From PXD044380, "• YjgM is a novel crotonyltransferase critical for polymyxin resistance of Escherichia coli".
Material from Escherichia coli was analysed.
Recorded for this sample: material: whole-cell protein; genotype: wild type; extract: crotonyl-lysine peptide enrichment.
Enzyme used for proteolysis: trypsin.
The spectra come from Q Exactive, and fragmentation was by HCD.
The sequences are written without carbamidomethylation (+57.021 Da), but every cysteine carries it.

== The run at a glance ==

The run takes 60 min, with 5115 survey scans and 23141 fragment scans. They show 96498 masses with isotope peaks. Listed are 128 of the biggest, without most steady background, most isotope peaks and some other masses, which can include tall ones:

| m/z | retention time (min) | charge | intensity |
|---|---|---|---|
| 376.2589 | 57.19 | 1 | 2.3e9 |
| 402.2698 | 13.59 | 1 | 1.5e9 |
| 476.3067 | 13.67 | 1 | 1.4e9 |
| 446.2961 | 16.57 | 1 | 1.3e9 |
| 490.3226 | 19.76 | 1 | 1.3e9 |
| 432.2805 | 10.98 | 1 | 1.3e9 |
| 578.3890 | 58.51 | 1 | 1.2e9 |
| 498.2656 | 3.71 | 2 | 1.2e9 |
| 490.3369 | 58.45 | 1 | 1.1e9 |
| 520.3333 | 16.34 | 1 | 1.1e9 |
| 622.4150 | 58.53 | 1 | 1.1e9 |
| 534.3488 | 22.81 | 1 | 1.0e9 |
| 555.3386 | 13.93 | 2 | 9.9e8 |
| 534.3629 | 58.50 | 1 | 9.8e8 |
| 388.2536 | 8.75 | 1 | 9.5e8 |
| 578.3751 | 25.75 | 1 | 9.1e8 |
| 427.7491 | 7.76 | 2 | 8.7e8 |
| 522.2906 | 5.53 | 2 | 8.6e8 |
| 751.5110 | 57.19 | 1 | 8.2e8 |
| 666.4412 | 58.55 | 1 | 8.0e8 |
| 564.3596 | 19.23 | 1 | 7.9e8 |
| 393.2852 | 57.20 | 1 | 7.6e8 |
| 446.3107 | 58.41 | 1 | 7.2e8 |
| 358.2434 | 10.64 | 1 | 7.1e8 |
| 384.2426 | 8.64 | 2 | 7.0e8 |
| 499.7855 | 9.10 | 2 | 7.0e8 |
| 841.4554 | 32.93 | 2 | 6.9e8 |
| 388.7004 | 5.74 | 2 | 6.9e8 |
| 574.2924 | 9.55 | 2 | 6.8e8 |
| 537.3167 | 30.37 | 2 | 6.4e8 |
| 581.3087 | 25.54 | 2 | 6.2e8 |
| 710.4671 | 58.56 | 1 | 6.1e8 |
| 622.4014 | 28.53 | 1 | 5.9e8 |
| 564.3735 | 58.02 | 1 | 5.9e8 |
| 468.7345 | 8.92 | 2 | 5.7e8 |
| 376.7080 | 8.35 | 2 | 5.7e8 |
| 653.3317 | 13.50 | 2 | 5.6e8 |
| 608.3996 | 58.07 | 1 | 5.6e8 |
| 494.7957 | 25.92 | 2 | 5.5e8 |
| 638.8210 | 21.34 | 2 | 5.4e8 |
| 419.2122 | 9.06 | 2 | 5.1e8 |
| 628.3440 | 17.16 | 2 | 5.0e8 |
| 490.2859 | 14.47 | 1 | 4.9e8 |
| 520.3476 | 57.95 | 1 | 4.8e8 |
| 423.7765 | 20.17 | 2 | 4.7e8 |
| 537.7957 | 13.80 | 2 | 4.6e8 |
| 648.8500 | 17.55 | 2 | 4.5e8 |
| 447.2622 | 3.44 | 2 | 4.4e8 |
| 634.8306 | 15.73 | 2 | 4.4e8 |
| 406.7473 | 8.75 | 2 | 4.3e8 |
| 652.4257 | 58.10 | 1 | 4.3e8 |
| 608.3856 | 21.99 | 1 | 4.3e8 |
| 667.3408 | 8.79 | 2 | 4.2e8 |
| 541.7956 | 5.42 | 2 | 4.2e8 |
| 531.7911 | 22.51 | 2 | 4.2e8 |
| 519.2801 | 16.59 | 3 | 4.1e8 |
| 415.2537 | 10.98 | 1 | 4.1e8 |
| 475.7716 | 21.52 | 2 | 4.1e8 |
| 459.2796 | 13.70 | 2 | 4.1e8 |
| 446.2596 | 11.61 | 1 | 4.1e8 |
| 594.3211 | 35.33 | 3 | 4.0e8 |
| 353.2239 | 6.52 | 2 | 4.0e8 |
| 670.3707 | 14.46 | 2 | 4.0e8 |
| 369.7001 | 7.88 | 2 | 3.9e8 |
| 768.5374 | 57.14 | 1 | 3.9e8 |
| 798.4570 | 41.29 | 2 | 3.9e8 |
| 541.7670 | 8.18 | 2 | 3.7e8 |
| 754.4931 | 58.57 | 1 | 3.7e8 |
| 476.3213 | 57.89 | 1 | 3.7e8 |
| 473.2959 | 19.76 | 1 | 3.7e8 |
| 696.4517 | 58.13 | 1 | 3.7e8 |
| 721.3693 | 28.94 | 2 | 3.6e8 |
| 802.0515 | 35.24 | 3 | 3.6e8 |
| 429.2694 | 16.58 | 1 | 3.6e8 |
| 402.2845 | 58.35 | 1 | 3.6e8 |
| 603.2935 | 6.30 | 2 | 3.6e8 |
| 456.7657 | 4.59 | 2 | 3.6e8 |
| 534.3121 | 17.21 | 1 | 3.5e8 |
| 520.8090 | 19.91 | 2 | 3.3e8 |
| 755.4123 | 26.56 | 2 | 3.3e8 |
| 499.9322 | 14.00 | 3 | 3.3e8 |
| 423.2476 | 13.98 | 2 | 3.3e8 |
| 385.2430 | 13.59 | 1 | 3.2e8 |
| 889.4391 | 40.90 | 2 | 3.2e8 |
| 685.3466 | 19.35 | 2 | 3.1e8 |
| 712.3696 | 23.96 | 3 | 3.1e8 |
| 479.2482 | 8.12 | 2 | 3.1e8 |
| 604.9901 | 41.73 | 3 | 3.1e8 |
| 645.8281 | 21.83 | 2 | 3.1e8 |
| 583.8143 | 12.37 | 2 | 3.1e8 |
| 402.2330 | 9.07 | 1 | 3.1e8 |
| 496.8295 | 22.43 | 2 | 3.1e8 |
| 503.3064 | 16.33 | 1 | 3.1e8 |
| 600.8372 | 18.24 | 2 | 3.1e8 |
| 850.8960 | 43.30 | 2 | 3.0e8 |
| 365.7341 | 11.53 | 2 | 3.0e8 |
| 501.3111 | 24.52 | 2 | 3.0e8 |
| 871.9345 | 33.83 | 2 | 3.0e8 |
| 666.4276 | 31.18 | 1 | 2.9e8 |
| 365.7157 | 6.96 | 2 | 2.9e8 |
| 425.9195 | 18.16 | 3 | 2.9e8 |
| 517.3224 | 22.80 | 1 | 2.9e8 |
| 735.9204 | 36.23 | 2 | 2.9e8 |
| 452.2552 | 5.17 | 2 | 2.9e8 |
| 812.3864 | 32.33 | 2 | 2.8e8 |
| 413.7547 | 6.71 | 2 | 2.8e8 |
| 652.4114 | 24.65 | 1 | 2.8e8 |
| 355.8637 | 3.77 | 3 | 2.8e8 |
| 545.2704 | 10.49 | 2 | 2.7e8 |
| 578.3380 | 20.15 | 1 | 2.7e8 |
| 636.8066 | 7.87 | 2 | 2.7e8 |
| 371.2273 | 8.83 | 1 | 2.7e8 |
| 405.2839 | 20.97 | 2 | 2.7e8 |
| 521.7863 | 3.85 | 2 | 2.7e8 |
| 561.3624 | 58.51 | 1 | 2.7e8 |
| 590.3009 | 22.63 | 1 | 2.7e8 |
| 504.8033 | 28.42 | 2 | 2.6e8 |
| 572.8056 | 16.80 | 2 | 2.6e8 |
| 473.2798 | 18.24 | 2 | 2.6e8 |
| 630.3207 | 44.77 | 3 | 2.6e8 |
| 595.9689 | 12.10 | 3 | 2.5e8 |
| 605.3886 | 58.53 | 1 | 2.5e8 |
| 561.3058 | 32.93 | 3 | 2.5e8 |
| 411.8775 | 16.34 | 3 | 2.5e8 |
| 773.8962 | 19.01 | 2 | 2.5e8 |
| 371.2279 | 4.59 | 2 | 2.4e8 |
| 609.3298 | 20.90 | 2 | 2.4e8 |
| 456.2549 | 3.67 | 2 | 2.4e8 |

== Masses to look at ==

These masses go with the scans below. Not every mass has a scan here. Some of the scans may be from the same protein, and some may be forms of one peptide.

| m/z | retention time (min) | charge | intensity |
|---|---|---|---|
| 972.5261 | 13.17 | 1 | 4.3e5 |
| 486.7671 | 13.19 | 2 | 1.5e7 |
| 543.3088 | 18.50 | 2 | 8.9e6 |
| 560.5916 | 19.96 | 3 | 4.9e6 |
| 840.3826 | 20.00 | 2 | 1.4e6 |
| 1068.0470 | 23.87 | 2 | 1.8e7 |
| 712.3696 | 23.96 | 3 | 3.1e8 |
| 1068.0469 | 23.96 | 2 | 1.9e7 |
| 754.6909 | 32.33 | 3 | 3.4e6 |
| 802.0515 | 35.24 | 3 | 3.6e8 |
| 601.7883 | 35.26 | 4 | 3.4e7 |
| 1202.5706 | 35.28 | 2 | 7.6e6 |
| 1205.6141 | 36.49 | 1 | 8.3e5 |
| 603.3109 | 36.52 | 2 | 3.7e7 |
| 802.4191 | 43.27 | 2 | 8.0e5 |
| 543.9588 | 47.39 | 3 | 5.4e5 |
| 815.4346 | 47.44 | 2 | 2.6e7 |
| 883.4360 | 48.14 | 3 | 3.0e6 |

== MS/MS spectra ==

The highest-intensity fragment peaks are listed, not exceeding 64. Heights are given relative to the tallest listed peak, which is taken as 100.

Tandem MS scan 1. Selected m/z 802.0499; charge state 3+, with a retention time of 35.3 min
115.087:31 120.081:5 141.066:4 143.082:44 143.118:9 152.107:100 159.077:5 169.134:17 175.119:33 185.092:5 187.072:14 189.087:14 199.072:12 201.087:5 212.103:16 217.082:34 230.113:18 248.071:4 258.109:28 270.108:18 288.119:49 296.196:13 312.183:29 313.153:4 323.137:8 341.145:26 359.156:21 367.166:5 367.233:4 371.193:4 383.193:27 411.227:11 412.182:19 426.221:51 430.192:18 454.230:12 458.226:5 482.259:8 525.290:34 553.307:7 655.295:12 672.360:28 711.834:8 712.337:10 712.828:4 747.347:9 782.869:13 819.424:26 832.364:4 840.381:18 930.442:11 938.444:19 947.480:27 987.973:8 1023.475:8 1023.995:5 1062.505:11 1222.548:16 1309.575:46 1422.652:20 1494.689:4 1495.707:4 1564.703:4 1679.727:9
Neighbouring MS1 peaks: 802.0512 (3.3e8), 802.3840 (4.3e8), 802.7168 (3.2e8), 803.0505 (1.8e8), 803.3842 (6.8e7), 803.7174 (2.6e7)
Peptide: AASEAVK[Crotonyl]DAALSCDQFFVNHR - very strong
Interpreted peaks: a2 115.09; Imm-F 120.08; internal AS-H2O 141.07; b2 143.08; internal AS 159.08; y1 175.12; internal DA 187.07; internal SE-CO 189.09; internal SE-H2O 199.07; internal EA 201.09; b3-H2O 212.10; internal SE 217.08; b3 230.11; internal SC 248.07; internal DAA 258.11; internal ASE-H2O 270.11; internal ASE 288.12; internal VK[Crotonyl] 296.20; y2 312.18; b4-H2O 341.15; b4 359.16; internal AVK[Crotonyl] 367.23; internal DAAL 371.19; internal K[Crotonyl]DA 383.19; internal VK[Crotonyl]D 411.23; b5-H2O 412.18; y3 426.22; b5 430.19; internal K[Crotonyl]DAA 454.23; internal AVK[Crotonyl]D 482.26; y4 525.29; y10^2 655.30; y5 672.36; y11^2 711.83; y11^2 13C 712.34; y12^2 747.35; y13^2 782.87; y6 819.42; y14^2 840.38; y7-NH3 930.44; y15^2 938.44; y7 947.48; y16^2 987.97; y8 1062.51; y9 1222.55; y10 1309.58; y11 1422.65

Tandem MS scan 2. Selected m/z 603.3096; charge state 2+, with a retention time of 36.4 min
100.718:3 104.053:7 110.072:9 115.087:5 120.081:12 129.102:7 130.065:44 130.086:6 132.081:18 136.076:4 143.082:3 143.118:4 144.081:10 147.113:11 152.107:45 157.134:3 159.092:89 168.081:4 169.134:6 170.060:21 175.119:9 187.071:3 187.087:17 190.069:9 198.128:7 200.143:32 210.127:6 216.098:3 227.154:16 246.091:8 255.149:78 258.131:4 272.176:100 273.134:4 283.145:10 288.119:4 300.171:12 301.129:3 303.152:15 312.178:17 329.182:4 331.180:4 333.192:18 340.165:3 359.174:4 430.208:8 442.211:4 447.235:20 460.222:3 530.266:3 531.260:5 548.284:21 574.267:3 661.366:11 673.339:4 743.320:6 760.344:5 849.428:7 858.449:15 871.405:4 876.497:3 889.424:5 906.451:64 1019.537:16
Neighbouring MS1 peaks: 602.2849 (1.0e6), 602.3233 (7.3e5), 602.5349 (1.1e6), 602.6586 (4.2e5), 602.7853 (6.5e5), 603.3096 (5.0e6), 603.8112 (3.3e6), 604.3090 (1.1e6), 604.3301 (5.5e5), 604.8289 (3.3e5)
Peptide: WLGGMLTNWK - very strong
Interpreted peaks: Imm-M 104.05; y1-H2O 129.10; y1-NH3 130.09; y1 147.11; Imm-W 159.09; internal TN 216.10; internal GGM 246.09; a2 272.18; internal NW-CO 273.13; b2 300.17; internal NW 301.13; internal LTN 329.18; y2 333.19; internal LGGM 359.17; y3-NH3 430.21; y3 447.24; internal MLTN 460.22; y4-NH3 531.26; y4 548.28; y5 661.37; y7 849.43; y8-NH3 889.42; y8 906.45; y9 1019.54

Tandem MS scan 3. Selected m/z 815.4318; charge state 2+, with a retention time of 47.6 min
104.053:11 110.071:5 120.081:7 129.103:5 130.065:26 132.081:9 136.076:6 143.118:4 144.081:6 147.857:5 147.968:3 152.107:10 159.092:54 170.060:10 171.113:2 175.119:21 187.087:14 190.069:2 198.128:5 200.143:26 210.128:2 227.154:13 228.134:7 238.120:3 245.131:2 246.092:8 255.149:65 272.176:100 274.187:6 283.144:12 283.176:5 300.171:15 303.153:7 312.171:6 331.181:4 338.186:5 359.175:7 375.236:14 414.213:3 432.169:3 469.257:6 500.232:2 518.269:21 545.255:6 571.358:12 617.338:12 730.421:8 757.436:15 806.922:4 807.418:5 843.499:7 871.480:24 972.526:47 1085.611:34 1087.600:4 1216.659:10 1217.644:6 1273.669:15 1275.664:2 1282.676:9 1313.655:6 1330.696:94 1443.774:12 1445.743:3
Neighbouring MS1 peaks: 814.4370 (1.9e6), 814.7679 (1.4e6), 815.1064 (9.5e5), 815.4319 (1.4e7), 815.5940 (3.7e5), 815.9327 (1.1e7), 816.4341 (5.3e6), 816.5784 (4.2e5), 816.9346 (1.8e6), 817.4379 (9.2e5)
Against scan 2, this peptide measures about 424.24 Da heavier. The peaks in common include scan 2's b2. Moved by the same mass: that scan's y1 to 571.36 (y4 here), y2 to 757.44 (y5 here), y3 to 871.48 (y6 here), y4 to 972.53 (y7 here), y5 to 1085.61 (y8 here).
Peptide: WLGGMLTNWK[Crotonyl]TVR - very strong
Interpreted peaks: Imm-M 104.05; internal LG-CO 143.12; Imm-W 159.09; internal LG 171.11; y1 175.12; internal LGG 228.13; internal ML 245.13; internal GGM 246.09; a2 272.18; y2 274.19; b2 300.17; internal LGGM 359.18; y3 375.24; b4 414.21; b5 545.26; y4 571.36; y5 757.44; precursor-NH3^2 806.92; precursor-NH3^2 13C 807.42; y6 871.48; y7 972.53; y8 1085.61; y9 1216.66; y10 1273.67; y11 1330.70; y12 1443.77

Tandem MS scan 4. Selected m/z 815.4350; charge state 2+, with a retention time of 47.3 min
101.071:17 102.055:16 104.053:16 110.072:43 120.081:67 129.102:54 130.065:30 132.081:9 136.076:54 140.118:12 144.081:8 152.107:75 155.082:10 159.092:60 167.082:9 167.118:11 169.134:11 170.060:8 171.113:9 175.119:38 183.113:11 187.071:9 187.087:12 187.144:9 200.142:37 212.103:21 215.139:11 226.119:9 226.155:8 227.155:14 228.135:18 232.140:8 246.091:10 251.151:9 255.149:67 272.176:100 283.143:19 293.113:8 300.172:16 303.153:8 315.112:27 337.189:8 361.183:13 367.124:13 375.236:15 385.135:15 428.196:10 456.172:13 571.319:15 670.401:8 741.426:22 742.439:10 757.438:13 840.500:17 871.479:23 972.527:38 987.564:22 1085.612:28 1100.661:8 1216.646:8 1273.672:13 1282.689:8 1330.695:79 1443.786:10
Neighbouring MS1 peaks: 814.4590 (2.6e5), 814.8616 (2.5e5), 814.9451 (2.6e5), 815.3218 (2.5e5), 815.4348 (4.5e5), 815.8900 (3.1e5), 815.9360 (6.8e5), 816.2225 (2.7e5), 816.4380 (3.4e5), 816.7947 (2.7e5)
The same precursor as scan 3 and at about the same time. The peaks in common include scan 3's y5, y6, y7, y8, y9, y10, y11 and y12.
Peptide: WLGGMLTNWK[Crotonyl]TVR - very strong
Interpreted peaks: Imm-M 104.05; Imm-W 159.09; y1 175.12; internal LGG 228.14; internal GGM 246.09; a2 272.18; b2 300.17; y3 375.24; y5 757.44; y6 871.48; y7 972.53; y8 1085.61; y9 1216.65; y10 1273.67; y11 1330.70; y12 1443.79

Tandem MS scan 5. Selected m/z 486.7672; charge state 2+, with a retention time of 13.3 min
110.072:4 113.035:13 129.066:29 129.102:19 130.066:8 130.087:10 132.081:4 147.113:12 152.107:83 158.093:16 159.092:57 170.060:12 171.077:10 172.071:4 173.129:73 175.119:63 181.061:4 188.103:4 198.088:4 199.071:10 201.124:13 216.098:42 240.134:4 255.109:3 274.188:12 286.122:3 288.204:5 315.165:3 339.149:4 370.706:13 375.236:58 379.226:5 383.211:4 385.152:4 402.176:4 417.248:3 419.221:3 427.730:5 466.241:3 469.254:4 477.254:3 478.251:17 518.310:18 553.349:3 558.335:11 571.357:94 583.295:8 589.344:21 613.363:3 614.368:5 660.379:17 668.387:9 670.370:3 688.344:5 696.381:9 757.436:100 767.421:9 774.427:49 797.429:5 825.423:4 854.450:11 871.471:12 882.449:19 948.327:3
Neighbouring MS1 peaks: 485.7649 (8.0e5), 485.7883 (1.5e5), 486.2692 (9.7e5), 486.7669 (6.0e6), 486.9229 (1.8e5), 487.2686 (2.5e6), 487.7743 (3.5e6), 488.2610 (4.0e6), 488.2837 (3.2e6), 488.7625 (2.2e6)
Compared with scan 3, the neutral mass is about 657.33 Da lighter. Shared peaks include that scan's y1, y2, y3, y4, y5 and y6.
Peptide: TNWK[Crotonyl]TVR - strong
Interpreted peaks: y1-NH3 158.09; Imm-W 159.09; internal TV-CO 173.13; y1 175.12; a2 188.10; b2-H2O 198.09; b2-NH3 199.07; internal TV 201.12; b2 216.10; y2 274.19; y5-NH3^2 370.71; y3 375.24; y5^2 379.23; internal WK[Crotonyl] 383.21; b3-NH3 385.15; b3 402.18; y6-NH3^2 427.73; precursor-NH3^2 478.25; y4-H2O 553.35; y4 571.36; y5 757.44; y6-NH3 854.45; y6 871.47

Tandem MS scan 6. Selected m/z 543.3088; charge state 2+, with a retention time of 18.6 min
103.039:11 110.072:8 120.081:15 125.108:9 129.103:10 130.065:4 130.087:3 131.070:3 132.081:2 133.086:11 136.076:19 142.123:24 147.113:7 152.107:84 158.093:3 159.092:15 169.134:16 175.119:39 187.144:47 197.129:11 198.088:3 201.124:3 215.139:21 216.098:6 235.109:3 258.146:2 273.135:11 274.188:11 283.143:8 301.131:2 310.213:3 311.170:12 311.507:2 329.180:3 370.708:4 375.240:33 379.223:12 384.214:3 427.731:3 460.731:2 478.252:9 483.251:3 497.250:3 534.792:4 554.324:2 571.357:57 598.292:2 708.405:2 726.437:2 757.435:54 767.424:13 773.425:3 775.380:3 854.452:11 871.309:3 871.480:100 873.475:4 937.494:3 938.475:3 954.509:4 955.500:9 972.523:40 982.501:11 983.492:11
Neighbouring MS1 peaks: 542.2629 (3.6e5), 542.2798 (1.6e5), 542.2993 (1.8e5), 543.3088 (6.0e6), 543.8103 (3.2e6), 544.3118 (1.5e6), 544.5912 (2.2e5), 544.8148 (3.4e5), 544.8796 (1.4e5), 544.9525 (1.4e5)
Against scan 5, this peptide measures about 113.08 Da heavier. The peaks in common include that scan's y1, y2, y3, y4, y5, y5^2 and y6. Moved by the same mass: that scan's b2 to 329.18 (b3 here).
Peptide: LTNWK[Crotonyl]TVR - strong
Interpreted peaks: y1-NH3 158.09; Imm-W 159.09; y1 175.12; a2 187.14; b2-H2O 197.13; internal TN-H2O 198.09; internal TV 201.12; b2 215.14; internal TN 216.10; internal NW-CO 273.14; y2 274.19; internal NW 301.13; b3-H2O 311.17; b3 329.18; y5-NH3^2 370.71; y3 375.24; y5^2 379.22; y6-NH3^2 427.73; y7-NH3^2 478.25; b4-H2O 497.25; precursor-NH3^2 534.79; y4 571.36; y5 757.44; y6-NH3 854.45; y6 871.48; y7-H2O 954.51; y7-NH3 955.50; y7 972.52

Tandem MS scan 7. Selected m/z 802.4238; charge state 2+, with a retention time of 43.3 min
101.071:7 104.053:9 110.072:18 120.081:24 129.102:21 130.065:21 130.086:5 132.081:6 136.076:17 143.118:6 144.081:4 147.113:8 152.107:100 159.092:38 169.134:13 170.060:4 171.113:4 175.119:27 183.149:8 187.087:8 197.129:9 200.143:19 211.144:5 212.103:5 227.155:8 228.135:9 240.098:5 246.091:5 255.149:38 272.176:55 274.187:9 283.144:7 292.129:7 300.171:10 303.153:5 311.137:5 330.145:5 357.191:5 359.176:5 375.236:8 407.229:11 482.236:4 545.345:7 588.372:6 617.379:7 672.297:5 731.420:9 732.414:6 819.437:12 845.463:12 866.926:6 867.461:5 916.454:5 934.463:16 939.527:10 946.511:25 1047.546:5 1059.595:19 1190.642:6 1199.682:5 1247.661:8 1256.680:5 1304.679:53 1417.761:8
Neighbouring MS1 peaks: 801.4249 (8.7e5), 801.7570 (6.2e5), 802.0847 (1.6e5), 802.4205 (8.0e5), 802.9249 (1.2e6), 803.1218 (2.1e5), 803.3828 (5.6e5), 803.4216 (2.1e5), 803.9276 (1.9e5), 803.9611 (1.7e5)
Against scan 3, the neutral mass is about 26.02 Da lighter. Recurring here: that scan's b2, y1, y2 and y3. Moved by the same mass: scan 3's y4 to 545.35, y5 to 731.42, y6 to 845.46, y7 to 946.51, y8 to 1059.60.
Peptide: WLGGMLTNWK[Acetyl]TVR - strong
Interpreted peaks: Imm-M 104.05; Imm-K(ac) 143.12; Imm-W 159.09; y1 175.12; internal LGG 228.14; internal GGM 246.09; a2 272.18; y2 274.19; b2 300.17; b3 357.19; internal LGGM 359.18; y3 375.24; y4 545.35; y5 731.42; y6 845.46; y7 946.51; y8 1059.60; y9 1190.64; y10 1247.66; y11 1304.68; y12 1417.76

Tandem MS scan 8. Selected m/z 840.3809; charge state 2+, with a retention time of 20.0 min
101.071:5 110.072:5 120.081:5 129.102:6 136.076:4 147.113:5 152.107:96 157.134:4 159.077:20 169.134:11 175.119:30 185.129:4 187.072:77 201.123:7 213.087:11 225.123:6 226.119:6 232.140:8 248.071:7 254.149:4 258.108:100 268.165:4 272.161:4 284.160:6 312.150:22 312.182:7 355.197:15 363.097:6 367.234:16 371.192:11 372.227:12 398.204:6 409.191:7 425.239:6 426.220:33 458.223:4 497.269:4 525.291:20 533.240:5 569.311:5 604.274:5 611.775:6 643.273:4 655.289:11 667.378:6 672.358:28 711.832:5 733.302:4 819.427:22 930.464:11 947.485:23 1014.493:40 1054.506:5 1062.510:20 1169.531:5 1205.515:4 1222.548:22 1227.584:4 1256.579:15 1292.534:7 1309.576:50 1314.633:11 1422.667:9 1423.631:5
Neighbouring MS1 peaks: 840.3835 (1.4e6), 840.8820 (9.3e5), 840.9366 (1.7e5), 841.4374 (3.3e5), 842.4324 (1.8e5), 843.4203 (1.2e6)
Relative to scan 1, this peptide measures about 724.38 Da lighter. The peaks in common include scan 1's y6, y7, y8, y9, y10, y10^2, y11 and y11^2.
Peptide: DAALSCDQFFVNHR - very strong
Interpreted peaks: Imm-Q 101.07; Imm-H 110.07; Imm-F 120.08; internal AL-CO 157.13; a2 159.08; y1 175.12; internal AL 185.13; b2 187.07; internal LS 201.12; internal SC 248.07; internal ALS-H2O 254.15; b3 258.11; internal ALS 272.16; internal SCD 363.10; b4 371.19; y3-NH3 409.19; y3 426.22; b5 458.22; y4 525.29; y9^2 611.78; y10^2 655.29; y5 672.36; y11^2 711.83; y6 819.43; y7-NH3 930.46; y7 947.49; y8 1062.51; y9-NH3 1205.52; y9 1222.55; y10 1309.58; y11 1422.67

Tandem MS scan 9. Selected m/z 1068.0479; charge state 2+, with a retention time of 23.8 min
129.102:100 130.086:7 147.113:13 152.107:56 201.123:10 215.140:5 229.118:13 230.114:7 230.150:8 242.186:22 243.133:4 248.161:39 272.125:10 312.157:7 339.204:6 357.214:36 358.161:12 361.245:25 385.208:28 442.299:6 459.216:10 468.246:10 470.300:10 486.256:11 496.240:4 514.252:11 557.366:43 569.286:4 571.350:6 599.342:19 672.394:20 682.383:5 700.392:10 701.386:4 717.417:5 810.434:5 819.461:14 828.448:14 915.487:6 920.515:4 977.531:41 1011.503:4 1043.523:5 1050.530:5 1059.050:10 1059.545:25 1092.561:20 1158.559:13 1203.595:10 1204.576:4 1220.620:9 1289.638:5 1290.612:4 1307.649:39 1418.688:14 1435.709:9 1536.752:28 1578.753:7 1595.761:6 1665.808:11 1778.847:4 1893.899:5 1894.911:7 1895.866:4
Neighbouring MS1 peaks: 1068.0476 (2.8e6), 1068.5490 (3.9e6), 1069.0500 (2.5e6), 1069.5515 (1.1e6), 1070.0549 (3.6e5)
Peptide: LKDLETQSQDGTFDK[Crotonyl]LTK - very strong
Interpreted peaks: y1-H2O 129.10; y1-NH3 130.09; y1 147.11; internal DL-CO 201.12; internal LT 215.14; internal DL 229.12; internal TQ 230.11; y2-H2O 230.15; b2 242.19; internal LE 243.13; y2 248.16; internal DK[Crotonyl] 312.16; b3-H2O 339.20; b3 357.21; internal DLE 358.16; y3 361.25; a4 442.30; b4 470.30; internal KDLE 486.26; y4 557.37; b5 599.34; y5 672.39; b6-H2O 682.38; b6 700.39; b7-H2O 810.43; y6 819.46; b7 828.45; b8 915.49; y7 920.52; y8 977.53; y17^2 1011.50; precursor-H2O^2 1059.05; precursor-NH3^2 1059.55; y9 1092.56; b10 1158.56; y10-NH3 1203.60; y10 1220.62; y11-H2O 1289.64; y11-NH3 1290.61; y11 1307.65; y12-NH3 1418.69; y12 1435.71; y13 1536.75; y14 1665.81; y16 1893.90; y16 13C 1894.91

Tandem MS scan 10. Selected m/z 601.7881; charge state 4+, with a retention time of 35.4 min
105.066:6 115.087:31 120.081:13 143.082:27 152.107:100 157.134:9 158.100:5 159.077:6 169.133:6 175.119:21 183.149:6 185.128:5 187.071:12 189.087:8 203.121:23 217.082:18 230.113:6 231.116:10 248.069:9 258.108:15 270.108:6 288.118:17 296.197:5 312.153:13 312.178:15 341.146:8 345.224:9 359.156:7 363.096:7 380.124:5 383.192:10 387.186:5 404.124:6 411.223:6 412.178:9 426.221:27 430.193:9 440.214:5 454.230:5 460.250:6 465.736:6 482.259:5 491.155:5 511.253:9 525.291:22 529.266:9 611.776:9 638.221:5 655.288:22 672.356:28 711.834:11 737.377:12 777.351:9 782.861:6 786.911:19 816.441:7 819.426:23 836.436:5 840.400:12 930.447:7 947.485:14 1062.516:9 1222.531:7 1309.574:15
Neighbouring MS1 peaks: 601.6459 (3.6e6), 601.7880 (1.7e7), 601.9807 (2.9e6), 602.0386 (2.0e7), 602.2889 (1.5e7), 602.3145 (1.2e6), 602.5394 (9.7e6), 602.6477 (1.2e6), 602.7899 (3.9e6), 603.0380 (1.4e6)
Same neutral mass as scan 1, at another charge and at about the same time. Recurring here: scan 1's y6, y7, y8, y9, y10, y10^2, y11^2 and y13^2.
Peptide: AASEAVK[Crotonyl]DAALSCDQFFVNHR - very strong
Interpreted peaks: a2 115.09; Imm-F 120.08; b2 143.08; internal AL-CO 157.13; internal AS 159.08; y1 175.12; internal AL 185.13; internal DA 187.07; internal SE-CO 189.09; internal SE 217.08; b3 230.11; internal SC 248.07; internal DAA 258.11; internal ASE-H2O 270.11; internal ASE 288.12; internal VK[Crotonyl] 296.20; internal K[Crotonyl]D 312.15; y2 312.18; b4-H2O 341.15; b4 359.16; internal SCD 363.10; internal K[Crotonyl]DA 383.19; internal SEAV 387.19; internal CDQ 404.12; internal VK[Crotonyl]D 411.22; b5-H2O 412.18; y3 426.22; b5 430.19; internal K[Crotonyl]DAA 454.23; y7-NH3^2 465.74; internal AVK[Crotonyl]D 482.26; internal SCDQ 491.16; b6-H2O 511.25; y4 525.29; b6 529.27; y9^2 611.78; y10^2 655.29; y5 672.36; y11^2 711.83; y13^2 782.86; y6 819.43; b8 840.40; y7-NH3 930.45; y7 947.49; y8 1062.52; y9 1222.53; y10 1309.57

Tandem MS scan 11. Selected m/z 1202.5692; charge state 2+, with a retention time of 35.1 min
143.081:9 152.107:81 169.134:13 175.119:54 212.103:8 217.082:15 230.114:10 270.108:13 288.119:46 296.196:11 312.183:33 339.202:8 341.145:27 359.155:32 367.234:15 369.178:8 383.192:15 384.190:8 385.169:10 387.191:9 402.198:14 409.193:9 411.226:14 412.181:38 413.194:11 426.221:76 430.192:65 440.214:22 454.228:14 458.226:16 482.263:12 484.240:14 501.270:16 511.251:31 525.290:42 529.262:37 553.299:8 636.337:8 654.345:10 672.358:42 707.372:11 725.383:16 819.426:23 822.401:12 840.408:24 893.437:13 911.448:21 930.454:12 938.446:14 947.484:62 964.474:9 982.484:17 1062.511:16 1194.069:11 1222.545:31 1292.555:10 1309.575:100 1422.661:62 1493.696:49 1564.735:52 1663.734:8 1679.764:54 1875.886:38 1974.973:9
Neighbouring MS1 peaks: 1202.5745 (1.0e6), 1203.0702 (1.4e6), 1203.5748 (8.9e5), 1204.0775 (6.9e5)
The same neutral mass as scan 10, at another charge and at about the same time. The peaks in common include that scan's y3, y4, y5, y6, y7, y8, y9 and y10.
Peptide: AASEAVK[Crotonyl]DAALSCDQFFVNHR - very strong
Interpreted peaks: b2 143.08; y1 175.12; b3-H2O 212.10; internal SE 217.08; b3 230.11; internal ASE-H2O 270.11; internal ASE 288.12; internal VK[Crotonyl] 296.20; b4-H2O 341.15; b4 359.16; internal AVK[Crotonyl] 367.23; internal K[Crotonyl]DA 383.19; internal SEAV 387.19; a5 402.20; y3-NH3 409.19; internal VK[Crotonyl]D 411.23; b5-H2O 412.18; y3 426.22; b5 430.19; internal K[Crotonyl]DAA 454.23; internal AVK[Crotonyl]D 482.26; a6 501.27; b6-H2O 511.25; y4 525.29; b6 529.26; y5 672.36; b7-H2O 707.37; b7 725.38; y6 819.43; b8-H2O 822.40; b8 840.41; b9-H2O 893.44; b9 911.45; y7-NH3 930.45; y15^2 938.45; y7 947.48; b10-H2O 964.47; b10 982.48; y8 1062.51; precursor-NH3^2 1194.07; y9 1222.55; y10-NH3 1292.56; y10 1309.58; y11 1422.66; y12 1493.70; y13 1564.74; y14 1679.76; y15 1875.89

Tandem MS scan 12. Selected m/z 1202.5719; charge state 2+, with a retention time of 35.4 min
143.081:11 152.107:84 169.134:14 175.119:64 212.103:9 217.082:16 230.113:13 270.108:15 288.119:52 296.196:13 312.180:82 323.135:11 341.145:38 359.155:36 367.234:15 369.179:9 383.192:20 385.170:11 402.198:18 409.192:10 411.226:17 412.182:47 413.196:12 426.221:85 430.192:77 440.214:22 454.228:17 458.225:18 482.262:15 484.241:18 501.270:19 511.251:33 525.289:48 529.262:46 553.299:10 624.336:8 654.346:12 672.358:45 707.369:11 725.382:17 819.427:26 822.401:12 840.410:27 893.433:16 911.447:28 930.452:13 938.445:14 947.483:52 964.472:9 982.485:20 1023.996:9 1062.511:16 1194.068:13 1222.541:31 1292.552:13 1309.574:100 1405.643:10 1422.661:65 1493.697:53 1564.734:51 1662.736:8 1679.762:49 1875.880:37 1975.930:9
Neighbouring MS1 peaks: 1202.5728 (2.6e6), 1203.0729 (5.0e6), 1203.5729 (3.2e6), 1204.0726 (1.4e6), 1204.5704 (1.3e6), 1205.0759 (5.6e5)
The same neutral mass as scan 1, at another charge and at about the same time. The peaks in common include that scan's y5, y6, y7, y8, y9, y10, y11 and y15^2.
Peptide: AASEAVK[Crotonyl]DAALSCDQFFVNHR - very strong
Interpreted peaks: b2 143.08; y1 175.12; b3-H2O 212.10; internal SE 217.08; b3 230.11; internal ASE-H2O 270.11; internal ASE 288.12; internal VK[Crotonyl] 296.20; y2 312.18; b4-H2O 341.15; b4 359.16; internal AVK[Crotonyl] 367.23; internal K[Crotonyl]DA 383.19; a5 402.20; y3-NH3 409.19; internal VK[Crotonyl]D 411.23; b5-H2O 412.18; y3 426.22; b5 430.19; internal K[Crotonyl]DAA 454.23; internal AVK[Crotonyl]D 482.26; a6 501.27; b6-H2O 511.25; y4 525.29; b6 529.26; y5 672.36; b7-H2O 707.37; b7 725.38; y6 819.43; b8-H2O 822.40; b8 840.41; b9-H2O 893.43; b9 911.45; y7-NH3 930.45; y15^2 938.45; y7 947.48; b10-H2O 964.47; b10 982.49; y8 1062.51; precursor-NH3^2 1194.07; y9 1222.54; y10-NH3 1292.55; y10 1309.57; y11-NH3 1405.64; y11 1422.66; y12 1493.70; y13 1564.73; y14-NH3 1662.74; y14 1679.76; y15 1875.88

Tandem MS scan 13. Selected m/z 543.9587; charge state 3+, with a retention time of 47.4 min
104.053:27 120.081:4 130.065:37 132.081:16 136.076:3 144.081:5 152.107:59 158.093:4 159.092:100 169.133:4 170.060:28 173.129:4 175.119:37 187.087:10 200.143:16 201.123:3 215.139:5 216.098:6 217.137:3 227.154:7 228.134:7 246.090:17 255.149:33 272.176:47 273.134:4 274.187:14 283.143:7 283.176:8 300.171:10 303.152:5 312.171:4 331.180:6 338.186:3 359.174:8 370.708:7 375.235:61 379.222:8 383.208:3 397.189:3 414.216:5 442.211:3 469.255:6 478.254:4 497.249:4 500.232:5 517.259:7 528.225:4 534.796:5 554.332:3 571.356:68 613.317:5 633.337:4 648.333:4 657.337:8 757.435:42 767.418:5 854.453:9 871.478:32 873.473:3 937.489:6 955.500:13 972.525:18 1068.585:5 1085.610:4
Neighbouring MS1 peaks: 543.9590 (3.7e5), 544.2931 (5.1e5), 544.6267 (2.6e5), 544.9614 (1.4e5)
The same neutral mass as scan 4, in a different charge state and at about the same time. Shared peaks include that scan's b2, y1, y3, y5, y6, y7 and y8.
Peptide: WLGGMLTNWK[Crotonyl]TVR - very strong
Interpreted peaks: Imm-M 104.05; y1-NH3 158.09; Imm-W 159.09; internal TV-CO 173.13; y1 175.12; internal TV 201.12; internal LT 215.14; internal TN 216.10; internal LGG 228.13; internal GGM 246.09; a2 272.18; y2 274.19; b2 300.17; internal LGGM 359.17; y5-NH3^2 370.71; y3 375.24; y5^2 379.22; internal WK[Crotonyl] 383.21; b4 414.22; y7-NH3^2 478.25; internal NWK[Crotonyl] 497.25; y8-NH3^2 534.80; y4-NH3 554.33; y4 571.36; y11-NH3^2 657.34; y5 757.44; y6-NH3 854.45; y6 871.48; y7-NH3 955.50; y7 972.53; y8-NH3 1068.59; y8 1085.61

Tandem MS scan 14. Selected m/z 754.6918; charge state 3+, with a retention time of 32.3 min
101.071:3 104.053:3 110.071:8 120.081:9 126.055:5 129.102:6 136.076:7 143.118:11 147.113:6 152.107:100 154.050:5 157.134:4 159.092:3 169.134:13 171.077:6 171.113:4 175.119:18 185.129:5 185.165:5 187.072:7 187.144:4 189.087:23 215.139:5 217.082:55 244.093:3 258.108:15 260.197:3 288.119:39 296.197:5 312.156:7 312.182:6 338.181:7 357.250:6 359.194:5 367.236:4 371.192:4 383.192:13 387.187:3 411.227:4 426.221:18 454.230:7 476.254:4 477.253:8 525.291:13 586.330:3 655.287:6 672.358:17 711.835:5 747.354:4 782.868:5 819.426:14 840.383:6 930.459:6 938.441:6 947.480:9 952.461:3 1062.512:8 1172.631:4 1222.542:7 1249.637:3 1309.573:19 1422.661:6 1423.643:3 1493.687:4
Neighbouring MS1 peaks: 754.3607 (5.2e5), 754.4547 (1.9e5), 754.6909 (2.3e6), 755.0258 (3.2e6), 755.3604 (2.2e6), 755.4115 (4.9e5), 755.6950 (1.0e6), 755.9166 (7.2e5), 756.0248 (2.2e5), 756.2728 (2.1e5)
Relative to scan 10, the neutral mass is about 142.07 Da lighter. Shared peaks include that scan's y6, y7, y8, y9, y10, y10^2, y11^2 and y13^2. Moved by the same mass: that scan's b4 to 217.08 (b2 here), b5 to 288.12 (b3 here), b6 to 387.19 (b4 here).
Peptide: SEAVK[Crotonyl]DAALSCDQFFVNHR - strong
Interpreted peaks: Imm-Q 101.07; Imm-H 110.07; Imm-F 120.08; internal AV-CO 143.12; internal AL-CO 157.13; internal AV 171.11; y1 175.12; internal AL 185.13; internal DA 187.07; a2 189.09; b2 217.08; internal DQ 244.09; internal DAA 258.11; b3 288.12; internal VK[Crotonyl] 296.20; internal K[Crotonyl]D 312.16; y2 312.18; a4 359.19; internal AVK[Crotonyl] 367.24; internal DAAL 371.19; internal K[Crotonyl]DA 383.19; b4 387.19; internal VK[Crotonyl]D 411.23; y3 426.22; internal K[Crotonyl]DAA 454.23; b9^2 477.25; y4 525.29; y10^2 655.29; y5 672.36; y11^2 711.84; y12^2 747.35; y13^2 782.87; y6 819.43; y14^2 840.38; y7-NH3 930.46; y15^2 938.44; y7 947.48; y8 1062.51; y9 1222.54; y10 1309.57; y11 1422.66; y12 1493.69

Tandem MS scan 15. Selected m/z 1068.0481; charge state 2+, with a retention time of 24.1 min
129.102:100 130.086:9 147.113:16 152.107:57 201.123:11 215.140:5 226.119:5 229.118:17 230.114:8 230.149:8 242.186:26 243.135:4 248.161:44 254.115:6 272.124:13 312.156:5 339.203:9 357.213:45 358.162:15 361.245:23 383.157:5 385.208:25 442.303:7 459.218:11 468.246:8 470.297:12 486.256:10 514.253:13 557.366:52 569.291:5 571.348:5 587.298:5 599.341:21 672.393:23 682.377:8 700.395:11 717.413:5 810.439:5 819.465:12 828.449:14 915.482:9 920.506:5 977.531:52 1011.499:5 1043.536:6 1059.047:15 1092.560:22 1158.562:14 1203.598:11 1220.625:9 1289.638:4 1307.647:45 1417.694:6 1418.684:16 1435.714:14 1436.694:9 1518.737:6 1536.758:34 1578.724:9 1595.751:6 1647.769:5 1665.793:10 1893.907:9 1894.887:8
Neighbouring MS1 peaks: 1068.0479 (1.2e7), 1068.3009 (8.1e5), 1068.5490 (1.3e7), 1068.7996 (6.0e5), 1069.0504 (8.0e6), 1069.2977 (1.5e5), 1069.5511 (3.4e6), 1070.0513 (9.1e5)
The same precursor as scan 9 and at about the same time. Recurring here: scan 9's y9, y10, y11, y12, y13, y14, y16 and y17^2.
Peptide: LKDLETQSQDGTFDK[Crotonyl]LTK - very strong
Interpreted peaks: y1-H2O 129.10; y1-NH3 130.09; y1 147.11; internal DL-CO 201.12; internal LT 215.14; internal DL 229.12; internal TQ 230.11; y2-H2O 230.15; b2 242.19; internal LE 243.14; y2 248.16; internal DK[Crotonyl] 312.16; b3-H2O 339.20; b3 357.21; internal DLE 358.16; y3 361.25; a4 442.30; b4 470.30; internal KDLE 486.26; y4 557.37; a5 571.35; b5 599.34; y5 672.39; b6-H2O 682.38; b6 700.40; b7-H2O 810.44; y6 819.47; b7 828.45; b8 915.48; y7 920.51; y8 977.53; y17^2 1011.50; b9 1043.54; precursor-H2O^2 1059.05; y9 1092.56; b10 1158.56; y10-NH3 1203.60; y10 1220.63; y11-H2O 1289.64; y11 1307.65; y12-H2O 1417.69; y12-NH3 1418.68; y12 1435.71; y13-H2O 1518.74; y13 1536.76; b14 1578.72; y14-H2O 1647.77; y14 1665.79; y16 1893.91

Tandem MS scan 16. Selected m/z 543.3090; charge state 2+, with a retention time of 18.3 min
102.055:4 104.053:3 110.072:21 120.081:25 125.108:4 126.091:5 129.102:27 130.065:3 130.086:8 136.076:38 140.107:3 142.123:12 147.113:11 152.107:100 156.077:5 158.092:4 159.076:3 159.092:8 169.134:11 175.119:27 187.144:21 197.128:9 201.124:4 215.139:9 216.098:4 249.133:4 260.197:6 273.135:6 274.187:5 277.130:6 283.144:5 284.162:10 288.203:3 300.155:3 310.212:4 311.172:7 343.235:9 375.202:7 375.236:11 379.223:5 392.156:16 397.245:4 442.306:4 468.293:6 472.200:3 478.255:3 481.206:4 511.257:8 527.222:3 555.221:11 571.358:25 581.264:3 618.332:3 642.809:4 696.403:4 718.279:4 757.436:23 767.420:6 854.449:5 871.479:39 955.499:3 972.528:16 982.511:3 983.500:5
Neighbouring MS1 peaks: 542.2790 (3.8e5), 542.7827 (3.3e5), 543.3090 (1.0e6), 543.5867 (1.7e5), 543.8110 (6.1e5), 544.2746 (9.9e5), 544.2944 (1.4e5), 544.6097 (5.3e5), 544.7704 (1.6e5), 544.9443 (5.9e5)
The same precursor as scan 6 and at about the same time. The peaks in common include scan 6's y1, y2, y3, y4, y5, y5^2, y6 and y7.
Peptide: LTNWK[Crotonyl]TVR - strong
Interpreted peaks: y1-NH3 158.09; Imm-W 159.09; y1 175.12; a2 187.14; b2-H2O 197.13; b2 215.14; y2 274.19; b3-H2O 311.17; y3 375.24; y5^2 379.22; internal K[Crotonyl]TV 397.25; y7-NH3^2 478.26; y4 571.36; y5 757.44; y6-NH3 854.45; y6 871.48; y7-NH3 955.50; y7 972.53

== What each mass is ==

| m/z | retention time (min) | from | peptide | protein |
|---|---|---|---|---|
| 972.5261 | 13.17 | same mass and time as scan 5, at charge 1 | TNWK[Crotonyl]TVR | rpsB |
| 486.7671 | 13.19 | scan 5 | TNWK[Crotonyl]TVR | rpsB |
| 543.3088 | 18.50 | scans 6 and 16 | LTNWK[Crotonyl]TVR | rpsB |
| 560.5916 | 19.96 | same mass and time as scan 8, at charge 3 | DAALSCDQFFVNHR | rpsB |
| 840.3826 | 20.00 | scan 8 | DAALSCDQFFVNHR | rpsB |
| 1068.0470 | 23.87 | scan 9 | LKDLETQSQDGTFDK[Crotonyl]LTK | rpsB |
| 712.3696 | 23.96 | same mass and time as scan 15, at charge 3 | LKDLETQSQDGTFDK[Crotonyl]LTK | rpsB |
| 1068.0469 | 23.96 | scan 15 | LKDLETQSQDGTFDK[Crotonyl]LTK | rpsB |
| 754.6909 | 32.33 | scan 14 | SEAVK[Crotonyl]DAALSCDQFFVNHR | rpsB |
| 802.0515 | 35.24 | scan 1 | AASEAVK[Crotonyl]DAALSCDQFFVNHR | rpsB |
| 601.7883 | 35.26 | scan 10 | AASEAVK[Crotonyl]DAALSCDQFFVNHR | rpsB |
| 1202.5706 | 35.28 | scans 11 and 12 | AASEAVK[Crotonyl]DAALSCDQFFVNHR | rpsB |
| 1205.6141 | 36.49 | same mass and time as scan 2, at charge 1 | WLGGMLTNWK | rpsB |
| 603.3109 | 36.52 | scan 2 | WLGGMLTNWK | rpsB |
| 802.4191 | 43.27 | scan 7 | WLGGMLTNWK[Acetyl]TVR | rpsB |
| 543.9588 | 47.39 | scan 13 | WLGGMLTNWK[Crotonyl]TVR | rpsB |
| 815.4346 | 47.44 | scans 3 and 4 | WLGGMLTNWK[Crotonyl]TVR | rpsB |
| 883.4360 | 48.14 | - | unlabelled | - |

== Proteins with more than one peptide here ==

- Scans 1, 2, 3, 4, 5, 6, 7, 8, 9, 10, 11, 12, 13, 14, 15 and 16: 8 peptides of Small ribosomal subunit protein uS2 (rpsB, P0A7V2). These scans cover residues 75-108 and 114-131 of its 241 residues.